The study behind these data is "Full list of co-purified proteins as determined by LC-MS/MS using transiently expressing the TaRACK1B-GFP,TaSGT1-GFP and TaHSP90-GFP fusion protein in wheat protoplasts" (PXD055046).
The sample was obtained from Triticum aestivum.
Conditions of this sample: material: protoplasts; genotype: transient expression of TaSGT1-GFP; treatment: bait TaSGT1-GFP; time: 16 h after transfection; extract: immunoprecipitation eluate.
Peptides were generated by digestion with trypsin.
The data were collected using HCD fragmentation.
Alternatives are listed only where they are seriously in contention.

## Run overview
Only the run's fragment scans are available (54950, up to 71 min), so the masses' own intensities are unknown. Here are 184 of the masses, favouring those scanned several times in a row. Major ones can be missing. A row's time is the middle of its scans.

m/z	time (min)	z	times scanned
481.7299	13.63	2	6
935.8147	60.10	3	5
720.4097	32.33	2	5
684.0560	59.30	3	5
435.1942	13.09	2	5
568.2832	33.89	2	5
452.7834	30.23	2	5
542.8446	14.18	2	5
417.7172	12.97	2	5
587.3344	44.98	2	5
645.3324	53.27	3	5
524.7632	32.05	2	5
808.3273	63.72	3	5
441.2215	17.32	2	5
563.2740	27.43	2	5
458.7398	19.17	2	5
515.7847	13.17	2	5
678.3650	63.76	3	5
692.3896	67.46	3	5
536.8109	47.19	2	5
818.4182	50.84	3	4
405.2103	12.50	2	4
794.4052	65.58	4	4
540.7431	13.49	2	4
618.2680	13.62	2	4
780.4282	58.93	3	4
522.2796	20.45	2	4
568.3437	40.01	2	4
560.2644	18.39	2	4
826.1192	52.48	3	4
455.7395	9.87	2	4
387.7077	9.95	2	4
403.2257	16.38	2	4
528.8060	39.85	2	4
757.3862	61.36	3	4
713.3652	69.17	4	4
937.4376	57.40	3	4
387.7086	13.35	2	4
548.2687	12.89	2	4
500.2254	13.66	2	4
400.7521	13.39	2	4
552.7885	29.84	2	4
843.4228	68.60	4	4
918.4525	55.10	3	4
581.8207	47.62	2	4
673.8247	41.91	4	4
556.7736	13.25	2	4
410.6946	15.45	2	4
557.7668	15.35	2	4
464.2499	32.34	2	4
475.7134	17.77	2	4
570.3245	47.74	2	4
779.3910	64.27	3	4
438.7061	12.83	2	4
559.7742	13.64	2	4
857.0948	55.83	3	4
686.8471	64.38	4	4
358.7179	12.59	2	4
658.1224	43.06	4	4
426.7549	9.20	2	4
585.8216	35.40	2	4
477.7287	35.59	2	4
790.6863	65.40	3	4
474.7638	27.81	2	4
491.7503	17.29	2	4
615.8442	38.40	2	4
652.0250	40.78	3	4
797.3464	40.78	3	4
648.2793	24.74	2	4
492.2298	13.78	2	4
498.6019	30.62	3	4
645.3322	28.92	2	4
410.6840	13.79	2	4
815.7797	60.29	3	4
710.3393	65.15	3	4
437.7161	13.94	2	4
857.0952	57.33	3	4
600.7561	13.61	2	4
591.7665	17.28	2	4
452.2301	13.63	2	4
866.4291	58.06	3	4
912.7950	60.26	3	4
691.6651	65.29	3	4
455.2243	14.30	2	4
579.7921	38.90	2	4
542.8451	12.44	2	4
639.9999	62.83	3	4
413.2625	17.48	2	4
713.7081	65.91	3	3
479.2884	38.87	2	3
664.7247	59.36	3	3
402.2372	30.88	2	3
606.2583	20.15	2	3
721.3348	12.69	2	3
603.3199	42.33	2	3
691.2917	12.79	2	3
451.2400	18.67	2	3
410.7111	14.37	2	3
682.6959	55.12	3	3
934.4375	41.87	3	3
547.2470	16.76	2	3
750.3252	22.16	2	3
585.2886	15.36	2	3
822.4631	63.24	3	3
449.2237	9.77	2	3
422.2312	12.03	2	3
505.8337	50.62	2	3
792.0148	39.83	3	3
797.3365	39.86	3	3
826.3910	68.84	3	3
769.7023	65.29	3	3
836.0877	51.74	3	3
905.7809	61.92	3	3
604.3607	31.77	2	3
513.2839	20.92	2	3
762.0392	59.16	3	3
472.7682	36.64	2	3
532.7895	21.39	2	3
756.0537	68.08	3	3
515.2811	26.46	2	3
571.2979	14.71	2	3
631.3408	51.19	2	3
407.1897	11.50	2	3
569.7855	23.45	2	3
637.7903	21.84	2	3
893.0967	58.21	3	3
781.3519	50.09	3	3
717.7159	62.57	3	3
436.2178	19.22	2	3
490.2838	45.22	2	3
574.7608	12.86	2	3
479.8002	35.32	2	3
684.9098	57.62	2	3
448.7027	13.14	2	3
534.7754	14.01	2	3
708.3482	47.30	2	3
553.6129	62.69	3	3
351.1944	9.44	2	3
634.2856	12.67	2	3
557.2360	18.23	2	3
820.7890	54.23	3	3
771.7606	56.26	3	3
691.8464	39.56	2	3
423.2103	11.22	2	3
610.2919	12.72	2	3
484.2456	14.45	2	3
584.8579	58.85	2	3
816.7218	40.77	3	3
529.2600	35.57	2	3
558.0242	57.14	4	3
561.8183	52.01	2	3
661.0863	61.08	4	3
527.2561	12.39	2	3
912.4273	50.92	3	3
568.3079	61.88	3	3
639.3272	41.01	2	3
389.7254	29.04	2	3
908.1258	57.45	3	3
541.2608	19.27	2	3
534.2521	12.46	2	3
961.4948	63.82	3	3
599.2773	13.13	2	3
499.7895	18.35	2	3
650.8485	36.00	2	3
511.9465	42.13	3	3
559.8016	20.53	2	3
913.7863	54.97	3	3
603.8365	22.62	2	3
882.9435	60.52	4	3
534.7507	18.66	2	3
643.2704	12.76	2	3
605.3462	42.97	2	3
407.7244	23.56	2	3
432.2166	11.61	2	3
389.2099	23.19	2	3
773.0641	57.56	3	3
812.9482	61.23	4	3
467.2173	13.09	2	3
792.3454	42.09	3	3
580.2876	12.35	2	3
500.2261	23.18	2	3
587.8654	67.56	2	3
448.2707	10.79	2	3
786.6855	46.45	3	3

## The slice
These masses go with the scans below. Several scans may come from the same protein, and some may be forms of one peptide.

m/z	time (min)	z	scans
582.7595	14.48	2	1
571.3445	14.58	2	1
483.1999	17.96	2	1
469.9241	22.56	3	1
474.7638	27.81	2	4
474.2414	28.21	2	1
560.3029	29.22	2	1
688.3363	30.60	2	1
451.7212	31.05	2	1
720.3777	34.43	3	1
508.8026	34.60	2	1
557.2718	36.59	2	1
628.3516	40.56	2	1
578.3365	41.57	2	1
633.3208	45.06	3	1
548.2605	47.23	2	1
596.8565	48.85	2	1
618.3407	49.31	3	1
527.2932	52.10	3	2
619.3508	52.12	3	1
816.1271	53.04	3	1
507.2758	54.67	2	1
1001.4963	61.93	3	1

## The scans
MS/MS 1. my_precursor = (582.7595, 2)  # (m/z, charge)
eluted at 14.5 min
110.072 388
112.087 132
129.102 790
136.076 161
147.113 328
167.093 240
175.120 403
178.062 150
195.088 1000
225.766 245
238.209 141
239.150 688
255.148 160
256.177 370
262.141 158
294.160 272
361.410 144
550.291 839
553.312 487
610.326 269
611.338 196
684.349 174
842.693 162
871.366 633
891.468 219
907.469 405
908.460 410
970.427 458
Shortlist: no reliable match

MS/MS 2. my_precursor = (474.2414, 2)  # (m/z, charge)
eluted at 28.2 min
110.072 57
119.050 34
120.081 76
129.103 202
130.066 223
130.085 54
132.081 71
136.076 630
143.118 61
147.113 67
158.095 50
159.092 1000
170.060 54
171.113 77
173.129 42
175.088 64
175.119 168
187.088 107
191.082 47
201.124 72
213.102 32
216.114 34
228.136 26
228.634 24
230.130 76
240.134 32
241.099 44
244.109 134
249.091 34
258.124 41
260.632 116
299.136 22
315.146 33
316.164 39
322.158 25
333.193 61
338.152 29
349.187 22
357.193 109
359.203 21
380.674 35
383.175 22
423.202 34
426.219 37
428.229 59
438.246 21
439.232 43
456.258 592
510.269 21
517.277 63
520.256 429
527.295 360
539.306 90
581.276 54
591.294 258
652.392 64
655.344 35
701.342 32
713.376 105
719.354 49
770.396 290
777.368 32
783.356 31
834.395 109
Shortlist: {"LGWAPTM(ox)R": "99%"}
Fragment annotation:
mz,ion
159.092,W immonium
456.258,y4-CH4SO
520.256,y4
527.295,y5-CH4SO
770.396,y7-CH4SO
591.294,y5
175.119,y1
260.632,y4 2+
834.395,y7
357.193,b3
713.376,y6-CH4SO
171.113,b2
143.118,a2
428.229,b4
380.674,y6-NH3 2+
423.202,y3
315.146,internal GWA
777.368,y6
322.158,y2
228.634,y4-CH4SO 2+
359.203,y3-CH4SO

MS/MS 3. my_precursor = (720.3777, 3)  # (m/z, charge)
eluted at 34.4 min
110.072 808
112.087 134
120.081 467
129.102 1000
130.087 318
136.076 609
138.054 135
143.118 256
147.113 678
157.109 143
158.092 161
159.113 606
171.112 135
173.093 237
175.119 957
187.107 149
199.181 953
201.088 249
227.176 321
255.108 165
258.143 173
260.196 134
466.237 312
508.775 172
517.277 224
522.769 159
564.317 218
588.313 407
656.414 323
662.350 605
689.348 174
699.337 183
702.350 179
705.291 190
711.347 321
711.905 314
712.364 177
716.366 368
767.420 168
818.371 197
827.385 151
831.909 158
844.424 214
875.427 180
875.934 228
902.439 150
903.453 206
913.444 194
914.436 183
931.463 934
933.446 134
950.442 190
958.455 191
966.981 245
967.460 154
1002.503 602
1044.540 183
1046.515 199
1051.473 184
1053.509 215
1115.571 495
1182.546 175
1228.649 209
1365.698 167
Shortlist: {"LLEDVHSHILASQQANLDR": "99%"}
Fragment annotation:
mz,ion
175.119,y1
199.181,a2
931.463,b8
110.072,H immonium
1002.503,y9
1115.571,y10
588.313,y5
716.366,y6
227.176,b2
466.237,b8 2+
966.981,y17 2+
517.277,y4
844.424,y7
1228.649,b11
913.444,b8-H2O
958.455,y17-NH3 2+
699.337,y6-NH3
1044.540,b9
914.436,y8-NH3
1365.698,y12
158.092,y1-NH3
522.769,b9 2+
827.385,y7-NH3
157.109,y1-H2O
112.087,R-NH3 immonium

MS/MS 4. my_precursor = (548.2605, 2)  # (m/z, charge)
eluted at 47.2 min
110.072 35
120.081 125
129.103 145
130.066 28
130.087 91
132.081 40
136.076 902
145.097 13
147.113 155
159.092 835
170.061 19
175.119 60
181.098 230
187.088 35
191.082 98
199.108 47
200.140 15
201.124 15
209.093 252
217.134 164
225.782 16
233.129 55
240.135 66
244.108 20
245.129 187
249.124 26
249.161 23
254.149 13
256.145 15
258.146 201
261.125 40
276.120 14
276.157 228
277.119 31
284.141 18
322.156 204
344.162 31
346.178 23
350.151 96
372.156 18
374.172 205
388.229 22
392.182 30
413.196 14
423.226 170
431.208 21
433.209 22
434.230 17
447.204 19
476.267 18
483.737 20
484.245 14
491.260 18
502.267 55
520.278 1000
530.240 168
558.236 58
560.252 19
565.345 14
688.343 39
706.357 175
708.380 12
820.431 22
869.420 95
Shortlist: {"EPYWPFEK": "99%"}
Fragment annotation:
mz,ion
520.278,y4
136.076,Y immonium
159.092,W immonium
209.093,b2-H2O
276.157,y2
374.172,internal PFE
322.156,internal YW-CO
258.146,y2-H2O
245.129,internal PF
706.357,y5
423.226,y3
217.134,internal PF-CO
147.113,y1
129.103,y1-H2O
120.081,F immonium
350.151,internal YW
869.420,y6
130.087,y1-NH3
558.236,b4-H2O
502.267,y4-H2O
233.129,internal PY-CO
199.108,a2
261.125,internal PY
688.343,y5-H2O
277.119,internal FE
249.124,internal FE-CO
431.208,internal WPF
483.737,y7 2+
560.252,internal WPFE
447.204,internal PYW
284.141,internal WP
372.156,b3-H2O
256.145,internal WP-CO

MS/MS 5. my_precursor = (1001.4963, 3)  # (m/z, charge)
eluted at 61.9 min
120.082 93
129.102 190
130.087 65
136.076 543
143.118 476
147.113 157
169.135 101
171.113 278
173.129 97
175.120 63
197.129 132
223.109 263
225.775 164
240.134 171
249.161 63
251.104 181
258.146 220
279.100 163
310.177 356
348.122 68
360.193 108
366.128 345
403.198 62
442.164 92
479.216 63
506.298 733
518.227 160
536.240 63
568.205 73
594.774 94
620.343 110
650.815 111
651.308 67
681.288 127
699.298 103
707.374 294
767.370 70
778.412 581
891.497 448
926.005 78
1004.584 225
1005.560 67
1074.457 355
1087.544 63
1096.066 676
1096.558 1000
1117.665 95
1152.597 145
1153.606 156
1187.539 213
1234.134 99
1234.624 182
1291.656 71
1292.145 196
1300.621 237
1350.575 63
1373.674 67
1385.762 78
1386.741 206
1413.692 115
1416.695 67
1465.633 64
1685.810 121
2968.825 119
Shortlist: {"GLSYDYLPEDRWSTSDLLIASNPVYK": "99%"}
Fragment annotation:
mz,ion
506.298,y4
1096.066,y19 2+
778.412,y7
136.076,Y immonium
143.118,a2
891.497,y8
310.177,y2
366.128,internal SYD
707.374,y6
171.113,b2
223.109,internal SY-CO
1004.584,y9
258.146,b3
129.102,y1-H2O
251.104,internal SY
240.134,b3-H2O
279.100,internal YD
518.227,b5-H2O
147.113,y1
1152.597,y20 2+
197.129,internal PV
681.288,b6-H2O
620.343,y5
360.193,internal PVY
699.298,b6
169.135,internal PV-CO
1234.134,y21 2+
1117.665,y10
442.164,internal YDY
1291.656,y22 2+
348.122,internal SYD-H2O
1416.695,y24 2+
130.087,y1-NH3
1087.544,y19-NH3 2+
479.216,internal LSYD
536.240,b5
403.198,b4-H2O

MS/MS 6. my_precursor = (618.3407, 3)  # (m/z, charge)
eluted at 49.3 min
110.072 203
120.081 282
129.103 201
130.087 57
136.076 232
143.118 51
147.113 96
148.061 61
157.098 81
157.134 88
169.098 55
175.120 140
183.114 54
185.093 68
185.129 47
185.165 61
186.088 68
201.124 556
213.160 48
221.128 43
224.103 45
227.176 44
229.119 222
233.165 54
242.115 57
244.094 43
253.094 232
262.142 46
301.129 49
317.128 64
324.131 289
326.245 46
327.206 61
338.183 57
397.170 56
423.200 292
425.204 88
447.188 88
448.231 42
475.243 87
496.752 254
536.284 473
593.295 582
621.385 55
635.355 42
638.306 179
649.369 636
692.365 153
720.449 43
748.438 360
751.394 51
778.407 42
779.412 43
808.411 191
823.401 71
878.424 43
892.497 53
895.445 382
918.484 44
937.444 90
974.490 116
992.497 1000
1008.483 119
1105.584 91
Shortlist: {"DHAVLLVLPSGIYHYR": "99%"}
Fragment annotation:
mz,ion
992.497,y8
649.369,b6
536.284,b5
895.445,y7
748.438,b7
423.200,b4
324.131,b3
496.752,y8 2+
253.094,b2
136.076,Y immonium
110.072,H immonium
808.411,y6
638.306,y4
175.120,y1
974.490,y8-H2O
1105.584,y9
475.243,y3
157.098,internal PS-CO
185.093,internal PS
185.165,internal VL-CO
338.183,y2
242.115,internal PSG
751.394,y5
301.129,internal YH
213.160,internal VL
326.245,internal VLL
224.103,internal PSG-H2O
227.176,internal LL
878.424,y7-NH3

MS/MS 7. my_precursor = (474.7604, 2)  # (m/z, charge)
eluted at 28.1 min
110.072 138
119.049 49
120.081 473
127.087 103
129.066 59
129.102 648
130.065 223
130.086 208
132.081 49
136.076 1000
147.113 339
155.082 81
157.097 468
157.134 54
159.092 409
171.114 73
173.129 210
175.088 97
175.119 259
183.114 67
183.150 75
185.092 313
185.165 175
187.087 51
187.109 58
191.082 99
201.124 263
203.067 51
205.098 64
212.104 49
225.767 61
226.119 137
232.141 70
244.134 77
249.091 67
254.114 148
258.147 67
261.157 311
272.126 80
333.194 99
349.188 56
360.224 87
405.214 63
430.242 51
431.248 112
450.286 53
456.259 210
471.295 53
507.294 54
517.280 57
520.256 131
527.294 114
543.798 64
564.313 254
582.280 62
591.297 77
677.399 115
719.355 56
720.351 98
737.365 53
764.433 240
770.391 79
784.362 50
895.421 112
Shortlist: {"SPSIGFVNK": "99%"}
Fragment annotation:
mz,ion
129.102,y1-H2O
120.081,F immonium
157.097,a2
147.113,y1
185.092,b2
261.157,y2
564.313,y5
764.433,y7
130.086,y1-NH3
254.114,b3-H2O
677.399,y6
431.248,y8 2+
360.224,y3
272.126,b3
244.134,a3
258.147,internal SIG
405.214,internal SIGF
507.294,y4

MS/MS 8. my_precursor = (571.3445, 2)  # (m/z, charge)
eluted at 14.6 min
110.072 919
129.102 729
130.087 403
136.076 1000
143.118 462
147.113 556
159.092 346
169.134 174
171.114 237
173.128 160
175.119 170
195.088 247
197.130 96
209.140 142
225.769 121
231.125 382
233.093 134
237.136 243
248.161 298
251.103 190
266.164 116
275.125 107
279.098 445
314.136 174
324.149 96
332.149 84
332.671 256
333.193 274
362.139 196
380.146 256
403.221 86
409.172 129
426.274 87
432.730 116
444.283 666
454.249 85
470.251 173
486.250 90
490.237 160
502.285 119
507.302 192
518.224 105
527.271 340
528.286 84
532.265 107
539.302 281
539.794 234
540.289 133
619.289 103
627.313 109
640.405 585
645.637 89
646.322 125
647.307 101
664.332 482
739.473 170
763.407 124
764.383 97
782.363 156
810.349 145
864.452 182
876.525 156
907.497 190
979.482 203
Shortlist: not identified

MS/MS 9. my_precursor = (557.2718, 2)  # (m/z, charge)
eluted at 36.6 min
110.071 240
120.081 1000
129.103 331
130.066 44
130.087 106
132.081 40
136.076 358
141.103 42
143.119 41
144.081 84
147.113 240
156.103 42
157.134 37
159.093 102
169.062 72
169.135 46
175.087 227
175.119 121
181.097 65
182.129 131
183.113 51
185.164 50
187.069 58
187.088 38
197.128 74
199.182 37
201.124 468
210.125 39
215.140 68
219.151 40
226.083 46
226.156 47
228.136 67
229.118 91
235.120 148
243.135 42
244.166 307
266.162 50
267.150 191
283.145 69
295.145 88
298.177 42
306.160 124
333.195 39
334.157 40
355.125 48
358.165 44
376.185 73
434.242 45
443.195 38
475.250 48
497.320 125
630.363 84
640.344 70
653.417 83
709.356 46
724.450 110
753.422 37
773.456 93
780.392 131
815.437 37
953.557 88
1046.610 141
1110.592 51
Shortlist: {"FWAAYVDNK": "65%", "FWAAYVNDK": "10%"}
Fragment annotation (first sequence):
mz,ion
120.081,F immonium
136.076,Y immonium
129.103,y1-H2O
147.113,y1
780.392,y7
306.160,a2
130.087,y1-NH3
159.093,W immonium
376.185,y3
475.250,y4
709.356,y6
334.157,b2

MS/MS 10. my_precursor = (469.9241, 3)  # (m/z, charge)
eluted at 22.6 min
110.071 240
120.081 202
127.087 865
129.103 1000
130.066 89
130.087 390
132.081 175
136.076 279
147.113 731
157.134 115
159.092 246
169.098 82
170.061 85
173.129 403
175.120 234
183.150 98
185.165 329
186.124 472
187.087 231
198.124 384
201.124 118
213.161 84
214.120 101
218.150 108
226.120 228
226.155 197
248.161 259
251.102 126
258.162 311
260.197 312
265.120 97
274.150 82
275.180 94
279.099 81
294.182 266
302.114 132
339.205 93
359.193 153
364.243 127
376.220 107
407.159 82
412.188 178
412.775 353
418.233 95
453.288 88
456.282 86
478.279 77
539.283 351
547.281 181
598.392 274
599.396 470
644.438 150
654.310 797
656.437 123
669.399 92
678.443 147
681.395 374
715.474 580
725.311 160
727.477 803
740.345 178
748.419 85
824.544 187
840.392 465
Shortlist: {"VLHQVGNLEEAAK": "90%"}
Fragment annotation:
mz,ion
129.103,y1-H2O
147.113,y1
130.087,y1-NH3
185.165,a2
110.071,H immonium
547.281,y5
201.124,y2-NH3
218.150,y2
418.233,y4
748.419,b7
213.161,b2
478.279,b4
Probable co-eluting peptide: VWDYQTK, 2+, precursor 470.23. Ions: y2 248.161, y3 376.220, y4 539.283, y5 654.310, y6 840.392

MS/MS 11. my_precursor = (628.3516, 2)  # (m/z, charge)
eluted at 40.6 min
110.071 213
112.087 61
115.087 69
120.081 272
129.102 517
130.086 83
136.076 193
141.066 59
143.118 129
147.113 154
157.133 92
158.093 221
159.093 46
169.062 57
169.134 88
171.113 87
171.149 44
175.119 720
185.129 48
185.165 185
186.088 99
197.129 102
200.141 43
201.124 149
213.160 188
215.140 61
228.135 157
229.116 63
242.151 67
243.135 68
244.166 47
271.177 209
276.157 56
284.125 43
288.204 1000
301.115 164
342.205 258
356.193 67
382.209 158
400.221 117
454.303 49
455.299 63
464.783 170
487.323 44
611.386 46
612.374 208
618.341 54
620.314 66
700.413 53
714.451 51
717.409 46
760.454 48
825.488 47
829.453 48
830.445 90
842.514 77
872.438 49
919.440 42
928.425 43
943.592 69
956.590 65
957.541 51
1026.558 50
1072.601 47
Shortlist: {"ANDIQNINILK": "90%"}
Fragment annotation:
mz,ion
129.102,y1-H2O
158.093,a2
301.115,b3
147.113,y1
186.088,b2
130.086,y1-NH3
842.514,y7
169.062,b2-NH3
714.451,y6
825.488,y7-NH3
487.323,y4

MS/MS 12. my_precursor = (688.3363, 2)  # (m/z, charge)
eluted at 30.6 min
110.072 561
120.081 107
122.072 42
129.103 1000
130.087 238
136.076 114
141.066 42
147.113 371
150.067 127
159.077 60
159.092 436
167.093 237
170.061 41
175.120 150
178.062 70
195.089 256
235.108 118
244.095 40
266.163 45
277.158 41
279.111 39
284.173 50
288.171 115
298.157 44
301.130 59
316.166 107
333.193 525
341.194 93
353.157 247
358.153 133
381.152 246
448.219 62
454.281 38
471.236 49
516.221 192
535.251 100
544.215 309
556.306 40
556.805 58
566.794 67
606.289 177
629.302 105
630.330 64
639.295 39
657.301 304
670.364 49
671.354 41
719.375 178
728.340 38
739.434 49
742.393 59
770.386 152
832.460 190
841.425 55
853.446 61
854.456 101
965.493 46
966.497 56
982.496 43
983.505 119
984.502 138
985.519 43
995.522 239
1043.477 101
Shortlist: {"GEGHYIIASDWK": "99%"}
Fragment annotation:
mz,ion
129.103,y1-H2O
110.072,H immonium
333.193,y2
159.092,W immonium
147.113,y1
544.215,b5
657.301,b6
195.089,internal GH
353.157,a4
381.152,b4
995.522,y8
130.087,y1-NH3
167.093,internal GH-CO
516.221,a5
832.460,y7
719.375,y6
606.289,y5
770.386,b7
358.153,internal GHY
136.076,Y immonium
316.166,y2-NH3
629.302,a6
1043.477,b10
535.251,y4
566.794,y9 2+
448.219,y3
159.077,a2
301.130,internal HY
742.393,a7
841.425,b8
471.236,internal GHYI
277.158,internal YI
244.095,b3
639.295,b6-H2O

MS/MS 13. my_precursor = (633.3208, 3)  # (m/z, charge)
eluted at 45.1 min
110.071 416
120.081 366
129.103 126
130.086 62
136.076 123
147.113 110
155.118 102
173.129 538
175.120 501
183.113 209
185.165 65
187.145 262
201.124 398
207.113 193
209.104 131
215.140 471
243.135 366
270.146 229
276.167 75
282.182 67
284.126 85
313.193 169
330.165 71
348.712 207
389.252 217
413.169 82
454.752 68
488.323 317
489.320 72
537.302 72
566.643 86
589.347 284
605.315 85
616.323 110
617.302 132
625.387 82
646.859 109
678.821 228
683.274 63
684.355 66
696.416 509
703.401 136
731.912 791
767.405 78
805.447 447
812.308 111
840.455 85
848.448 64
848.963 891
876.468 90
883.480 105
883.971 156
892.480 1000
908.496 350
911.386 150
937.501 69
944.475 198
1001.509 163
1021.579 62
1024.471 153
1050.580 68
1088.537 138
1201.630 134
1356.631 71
Shortlist: unidentified

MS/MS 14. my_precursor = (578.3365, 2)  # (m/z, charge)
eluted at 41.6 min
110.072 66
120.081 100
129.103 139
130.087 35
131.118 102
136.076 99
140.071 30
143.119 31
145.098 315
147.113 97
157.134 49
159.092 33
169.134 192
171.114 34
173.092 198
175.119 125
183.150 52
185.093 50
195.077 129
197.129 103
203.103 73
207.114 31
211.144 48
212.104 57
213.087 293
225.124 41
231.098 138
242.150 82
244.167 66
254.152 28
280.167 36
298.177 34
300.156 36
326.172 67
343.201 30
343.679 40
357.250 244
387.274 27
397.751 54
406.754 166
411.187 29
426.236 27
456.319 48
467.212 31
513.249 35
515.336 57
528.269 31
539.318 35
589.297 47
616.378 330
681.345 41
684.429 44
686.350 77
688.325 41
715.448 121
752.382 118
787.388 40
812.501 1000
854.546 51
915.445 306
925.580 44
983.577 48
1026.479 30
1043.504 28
Shortlist: {"ETIPVTQLVR": "99%"}
Fragment annotation:
mz,ion
812.501,y7
616.378,y5
213.087,b2-H2O
169.134,internal PV-CO
406.754,y7 2+
231.098,b2
175.119,y1
715.448,y6
752.382,b7-NH3
197.129,internal PV
242.150,internal QL
203.103,a2
326.172,b3-H2O
515.336,y4
397.751,y7-H2O 2+
183.150,internal IP-CO
211.144,internal IP
925.580,y8
280.167,internal PVT-H2O
539.318,internal PVTQL
298.177,internal PVT
343.201,internal TQL
387.274,y3
426.236,internal PVTQ

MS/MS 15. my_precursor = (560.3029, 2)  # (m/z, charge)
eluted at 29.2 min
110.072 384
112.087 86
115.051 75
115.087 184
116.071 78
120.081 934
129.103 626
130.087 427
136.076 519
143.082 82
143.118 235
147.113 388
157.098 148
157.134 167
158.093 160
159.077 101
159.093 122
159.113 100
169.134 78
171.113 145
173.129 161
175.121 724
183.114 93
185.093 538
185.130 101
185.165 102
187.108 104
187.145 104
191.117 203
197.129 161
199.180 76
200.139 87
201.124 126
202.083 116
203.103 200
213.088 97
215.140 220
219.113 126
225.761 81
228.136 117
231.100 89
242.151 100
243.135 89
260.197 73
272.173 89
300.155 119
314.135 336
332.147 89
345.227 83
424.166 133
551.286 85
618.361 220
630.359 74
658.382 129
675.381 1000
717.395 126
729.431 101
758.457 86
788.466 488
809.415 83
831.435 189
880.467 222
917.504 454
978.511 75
Shortlist: {"TTELGGSLSVR": "99%"}
Fragment annotation:
mz,ion
675.381,y7
175.121,y1
185.093,b2-H2O
788.466,y8
917.504,y9
314.135,b3-H2O
618.361,y6
203.103,b2
158.093,y1-NH3
300.155,internal ELG
228.136,internal LGG
202.083,internal GGS
332.147,b3
112.087,R-NH3 immonium

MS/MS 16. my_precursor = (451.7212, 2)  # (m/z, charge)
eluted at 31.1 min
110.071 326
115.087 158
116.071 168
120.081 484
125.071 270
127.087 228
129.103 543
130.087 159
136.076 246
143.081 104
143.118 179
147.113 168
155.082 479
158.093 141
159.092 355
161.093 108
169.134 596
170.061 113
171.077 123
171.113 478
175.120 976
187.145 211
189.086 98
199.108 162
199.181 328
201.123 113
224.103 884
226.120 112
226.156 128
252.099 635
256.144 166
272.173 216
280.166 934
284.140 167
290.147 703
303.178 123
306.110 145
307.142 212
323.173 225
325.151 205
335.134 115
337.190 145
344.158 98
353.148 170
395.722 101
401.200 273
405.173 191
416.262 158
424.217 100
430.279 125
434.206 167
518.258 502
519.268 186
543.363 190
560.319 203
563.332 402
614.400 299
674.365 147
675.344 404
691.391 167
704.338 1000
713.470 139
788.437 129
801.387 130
Shortlist: {"TPWLDDR": "99%"}
Fragment annotation:
mz,ion
704.338,y5
175.120,y1
290.147,y2
518.258,y4
171.113,a2
159.092,W immonium
401.200,y6 2+
405.173,y3
199.108,b2
158.093,y1-NH3
801.387,y6
344.158,y5-NH3 2+

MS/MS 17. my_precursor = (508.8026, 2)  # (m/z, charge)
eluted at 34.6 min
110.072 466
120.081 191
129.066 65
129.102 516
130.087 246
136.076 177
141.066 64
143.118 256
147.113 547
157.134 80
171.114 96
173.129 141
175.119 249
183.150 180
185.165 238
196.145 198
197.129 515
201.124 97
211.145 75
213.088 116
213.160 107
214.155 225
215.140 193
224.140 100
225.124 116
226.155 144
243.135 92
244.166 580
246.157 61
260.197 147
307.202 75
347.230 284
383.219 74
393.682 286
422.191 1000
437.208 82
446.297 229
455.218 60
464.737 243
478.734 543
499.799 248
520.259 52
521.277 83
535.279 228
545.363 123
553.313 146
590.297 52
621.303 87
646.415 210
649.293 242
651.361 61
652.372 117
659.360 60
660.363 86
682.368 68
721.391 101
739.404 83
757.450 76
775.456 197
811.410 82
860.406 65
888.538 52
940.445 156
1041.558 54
Shortlist: {"QLETVVSLK": "99%"}
Fragment annotation:
mz,ion
147.113,y1
129.102,y1-H2O
347.230,y3
499.799,parent-H2O 2+
130.087,y1-NH3
446.297,y4
214.155,a2
646.415,y6
775.456,y7
215.140,y4-NH3 2+
260.197,y2
545.363,y5
652.372,b6-H2O
225.124,b2-NH3
224.140,b2-H2O
739.404,b7-H2O
757.450,y7-H2O
455.218,b4-NH3
888.538,y8

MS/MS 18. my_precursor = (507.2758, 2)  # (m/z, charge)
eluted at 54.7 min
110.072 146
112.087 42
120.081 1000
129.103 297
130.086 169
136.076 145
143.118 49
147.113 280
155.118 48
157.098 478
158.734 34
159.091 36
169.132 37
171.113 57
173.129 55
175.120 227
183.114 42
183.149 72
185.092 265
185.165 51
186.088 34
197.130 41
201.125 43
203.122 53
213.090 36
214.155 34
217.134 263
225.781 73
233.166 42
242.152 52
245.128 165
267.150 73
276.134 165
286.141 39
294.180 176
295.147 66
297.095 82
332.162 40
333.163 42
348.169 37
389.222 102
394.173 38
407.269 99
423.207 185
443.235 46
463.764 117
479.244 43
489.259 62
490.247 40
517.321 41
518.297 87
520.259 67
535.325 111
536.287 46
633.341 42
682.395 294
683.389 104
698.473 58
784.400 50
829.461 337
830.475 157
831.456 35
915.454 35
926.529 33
Shortlist: {"SPFFQLFK": "99%"}
Fragment annotation:
mz,ion
120.081,F immonium
157.098,a2
829.461,y6
129.103,y1-H2O
682.395,y5
147.113,y1
185.092,b2
217.134,internal PF-CO
423.207,internal FFQ
294.180,y2
130.086,y1-NH3
276.134,internal FQ
245.128,internal PF
463.764,y7 2+
535.325,y4
389.222,internal FQL
407.269,y3
518.297,y4-NH3
267.150,internal FF-CO
520.259,internal PFFQ
295.147,internal FF
242.152,internal QL
536.287,internal FFQL
633.341,internal PFFQL
332.162,b3
214.155,internal QL-CO
926.529,y7

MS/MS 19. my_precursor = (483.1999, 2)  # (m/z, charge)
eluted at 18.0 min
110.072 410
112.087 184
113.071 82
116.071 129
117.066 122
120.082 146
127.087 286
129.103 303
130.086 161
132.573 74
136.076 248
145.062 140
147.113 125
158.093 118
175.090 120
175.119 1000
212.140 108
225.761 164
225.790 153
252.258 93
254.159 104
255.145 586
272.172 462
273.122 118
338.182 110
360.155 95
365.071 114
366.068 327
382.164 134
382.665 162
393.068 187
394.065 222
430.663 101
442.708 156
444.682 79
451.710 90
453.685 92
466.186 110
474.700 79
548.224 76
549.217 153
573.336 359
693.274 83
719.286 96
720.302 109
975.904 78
Shortlist: unknown

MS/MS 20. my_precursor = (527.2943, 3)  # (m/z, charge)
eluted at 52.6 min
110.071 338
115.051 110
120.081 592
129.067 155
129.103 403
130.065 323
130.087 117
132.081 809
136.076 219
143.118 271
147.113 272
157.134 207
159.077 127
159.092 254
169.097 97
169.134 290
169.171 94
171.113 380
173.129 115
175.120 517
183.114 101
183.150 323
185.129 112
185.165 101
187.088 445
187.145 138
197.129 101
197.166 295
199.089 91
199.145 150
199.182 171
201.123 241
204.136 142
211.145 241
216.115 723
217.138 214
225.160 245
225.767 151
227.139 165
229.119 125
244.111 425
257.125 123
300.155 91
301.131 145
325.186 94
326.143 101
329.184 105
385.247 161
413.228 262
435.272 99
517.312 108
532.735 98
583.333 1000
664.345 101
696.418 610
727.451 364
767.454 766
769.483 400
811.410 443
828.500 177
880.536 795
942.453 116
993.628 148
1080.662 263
Shortlist: {"GWGAQSLLALGLTHR": "99%"}
Fragment annotation:
mz,ion
583.333,y5
880.536,y8
767.454,y7
216.115,a2
696.418,y6
175.120,y1
244.111,b2
110.071,H immonium
1080.662,y10
413.228,y3
159.092,W immonium
385.247,internal SLLA
993.628,y9
301.131,b3
257.125,internal GAQ
329.184,internal QSL
Probable co-eluting peptide: LMFNDFIR, 2+, precursor 528.27. Ions: y3 435.272, y5 664.345, y6 811.410, y7 942.453

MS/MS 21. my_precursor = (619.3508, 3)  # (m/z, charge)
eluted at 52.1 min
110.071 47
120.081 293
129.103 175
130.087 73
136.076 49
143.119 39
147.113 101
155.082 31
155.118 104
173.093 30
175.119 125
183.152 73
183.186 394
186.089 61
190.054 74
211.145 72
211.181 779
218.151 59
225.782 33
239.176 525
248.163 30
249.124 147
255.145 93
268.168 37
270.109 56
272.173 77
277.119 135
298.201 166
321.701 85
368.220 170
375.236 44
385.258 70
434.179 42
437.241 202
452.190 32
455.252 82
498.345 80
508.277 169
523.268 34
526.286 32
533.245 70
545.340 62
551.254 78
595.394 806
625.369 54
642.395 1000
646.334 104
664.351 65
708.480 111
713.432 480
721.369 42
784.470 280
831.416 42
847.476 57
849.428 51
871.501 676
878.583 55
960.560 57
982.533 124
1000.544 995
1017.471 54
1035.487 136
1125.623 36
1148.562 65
Shortlist: {"EAGGHVIGQEGLLPLLPR": "99%"}
Fragment annotation:
mz,ion
595.394,y5
298.201,y5 2+
1035.487,b11
175.119,y1
708.480,y6
646.334,b7-H2O
255.145,y2-NH3
498.345,y4
551.254,b6
272.173,y2
385.258,y3
533.245,b6-H2O
1148.562,b12
664.351,b7
186.089,internal AGG
878.583,y8
1017.471,b11-H2O
849.428,b9
110.071,H immonium
831.416,b9-H2O
721.369,b8
434.179,b5-H2O
523.268,a6
452.190,b5
173.093,a2

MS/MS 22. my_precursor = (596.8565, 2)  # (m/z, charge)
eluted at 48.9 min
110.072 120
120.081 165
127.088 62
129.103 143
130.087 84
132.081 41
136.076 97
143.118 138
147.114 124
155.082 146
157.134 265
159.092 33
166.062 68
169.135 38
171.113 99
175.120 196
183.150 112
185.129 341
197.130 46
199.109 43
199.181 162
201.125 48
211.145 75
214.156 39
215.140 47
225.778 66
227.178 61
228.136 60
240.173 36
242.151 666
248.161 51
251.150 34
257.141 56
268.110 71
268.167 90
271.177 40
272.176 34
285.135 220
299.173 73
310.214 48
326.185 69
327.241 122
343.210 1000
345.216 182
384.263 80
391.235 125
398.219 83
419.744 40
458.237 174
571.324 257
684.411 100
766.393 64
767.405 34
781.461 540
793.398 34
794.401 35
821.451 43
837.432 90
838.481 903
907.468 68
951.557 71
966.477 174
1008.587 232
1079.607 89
Shortlist: {"LAGLGPIIDPAR": "95%"}
Fragment annotation:
mz,ion
343.210,y3
838.481,y8
242.151,b3
781.461,y7
185.129,b2
157.134,a2
571.324,y5
1008.587,y10
175.120,y1
458.237,y4
199.181,internal II-CO
155.082,internal GP
143.118,internal GL-CO
391.235,y7 2+
183.150,internal PI-CO
684.411,y6
171.113,internal GL
268.167,internal LGP
211.145,internal PI
299.173,internal AGLG
951.557,y9
326.185,y3-NH3
127.088,internal GP-CO
227.178,internal II
228.136,internal GLG
821.451,y8-NH3
419.744,y8 2+
214.156,a3

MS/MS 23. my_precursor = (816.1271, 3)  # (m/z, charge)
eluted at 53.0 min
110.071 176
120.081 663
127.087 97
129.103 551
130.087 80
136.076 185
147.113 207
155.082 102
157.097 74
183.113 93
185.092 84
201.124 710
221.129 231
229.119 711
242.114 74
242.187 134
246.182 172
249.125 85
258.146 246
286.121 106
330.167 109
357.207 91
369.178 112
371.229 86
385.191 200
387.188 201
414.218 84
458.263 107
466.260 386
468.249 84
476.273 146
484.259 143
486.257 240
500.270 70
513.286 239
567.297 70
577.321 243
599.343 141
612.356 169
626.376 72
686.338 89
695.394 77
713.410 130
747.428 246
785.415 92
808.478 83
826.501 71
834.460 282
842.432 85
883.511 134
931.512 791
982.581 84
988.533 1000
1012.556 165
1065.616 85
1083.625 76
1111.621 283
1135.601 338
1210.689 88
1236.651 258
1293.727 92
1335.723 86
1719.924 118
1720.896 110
Shortlist: {"VETGVIKPGMVVTFGP(ox)TGLTTVVK": "40%"}
Fragment annotation:
mz,ion
229.119,b2
201.124,a2
120.081,F immonium
129.103,y1-H2O
1111.621,b11
258.146,internal TGV
486.257,b5
147.113,y1
387.188,b4
385.191,internal PGMV
246.182,y2
1012.556,b10
484.259,internal PGMVV
599.343,b6
369.178,b4-H2O
330.167,b3
458.263,a5
286.121,internal PGM
1293.727,b13-H2O
1210.689,b12
371.229,internal TGVI
414.218,internal KPGM
468.249,b5-H2O
130.087,y1-NH3
1083.625,a11

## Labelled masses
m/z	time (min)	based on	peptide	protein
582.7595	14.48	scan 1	unknown	-
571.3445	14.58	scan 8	unknown	-
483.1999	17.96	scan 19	unknown	-
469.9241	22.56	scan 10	VLHQVGNLEEAAK	Uncharacterized protein (A0A3B5Y1E9)
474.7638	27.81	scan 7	SPSIGFVNK	-
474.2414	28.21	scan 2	LGWAPTM(ox)R	NAD-dependent epimerase/dehydratase domain-containing protein (A0A3B6LQ83)
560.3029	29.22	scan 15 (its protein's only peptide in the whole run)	TTELGGSLSVR	PABS domain-containing protein (A0A3B6KST6) (rests on one peptide)
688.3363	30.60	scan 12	GEGHYIIASDWK	NAD-dependent epimerase/dehydratase domain-containing protein (A0A3B6LQ83)
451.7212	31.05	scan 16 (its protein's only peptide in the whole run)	TPWLDDR	Peptidyl-prolyl cis-trans isomerase (A0A9R1JLH9) (rests on one peptide)
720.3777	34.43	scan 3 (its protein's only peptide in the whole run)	LLEDVHSHILASQQANLDR	Replication factor C subunit 1 (A0A3B6SPW8) (rests on one peptide)
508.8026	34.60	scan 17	QLETVVSLK	NAD-dependent epimerase/dehydratase domain-containing protein (A0A3B6LQ83)
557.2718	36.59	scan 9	FWAAYVDNK (uncertain)	-
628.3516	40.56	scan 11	ANDIQNINILK	Uncharacterized protein (A0A3B6NUU3)
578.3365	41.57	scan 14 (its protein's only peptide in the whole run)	ETIPVTQLVR	Proteasome subunit alpha type (A0A9R1FKU5) (rests on one peptide)
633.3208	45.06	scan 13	unknown	-
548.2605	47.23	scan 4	EPYWPFEK	NAD-dependent epimerase/dehydratase domain-containing protein (A0A3B6LQ83)
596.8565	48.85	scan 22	LAGLGPIIDPAR	gstu3
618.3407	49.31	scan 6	DHAVLLVLPSGIYHYR	Association with the SNF1 complex (ASC) domain-containing protein (A0A9R1DS34)
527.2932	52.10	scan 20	GWGAQSLLALGLTHR	Association with the SNF1 complex (ASC) domain-containing protein (A0A9R1DS34)
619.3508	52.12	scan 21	EAGGHVIGQEGLLPLLPR	Uncharacterized protein (A0A3B5Y1E9)
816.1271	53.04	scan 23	VETGVIKPGMVVTFGP(ox)TGLTTVVK (only a guess)	-
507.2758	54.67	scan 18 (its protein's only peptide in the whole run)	SPFFQLFK	magnesium chelatase (A0A3B6C1L6) (rests on one peptide)
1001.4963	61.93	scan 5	GLSYDYLPEDRWSTSDLLIASNPVYK	gstu3

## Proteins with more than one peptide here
- Scans 2, 4, 12 and 17: 4 peptides of NAD-dependent epimerase/dehydratase domain-containing protein (LOC123112716, A0A3B6LQ83). These scans cover residues 15-22, 44-55, 147-155 and 311-318 of its 371 residues.
- Scans 5 and 22: 2 peptides of Glutathione S-transferase (gstu3, A0A3B6T7X1). These scans cover residues 32-57 and 186-197 of its 243 residues.
- Scans 6 and 20: 2 peptides of Association with the SNF1 complex (ASC) domain-containing protein (CFC21_012827, A0A9R1DS34). These scans cover residues 126-141 and 249-263 of its 280 residues.
- Scans 10 and 21: 2 peptides of Uncharacterized protein (LOC123053877, A0A3B5Y1E9). These scans cover residues 113-125 and 140-157 of its 337 residues.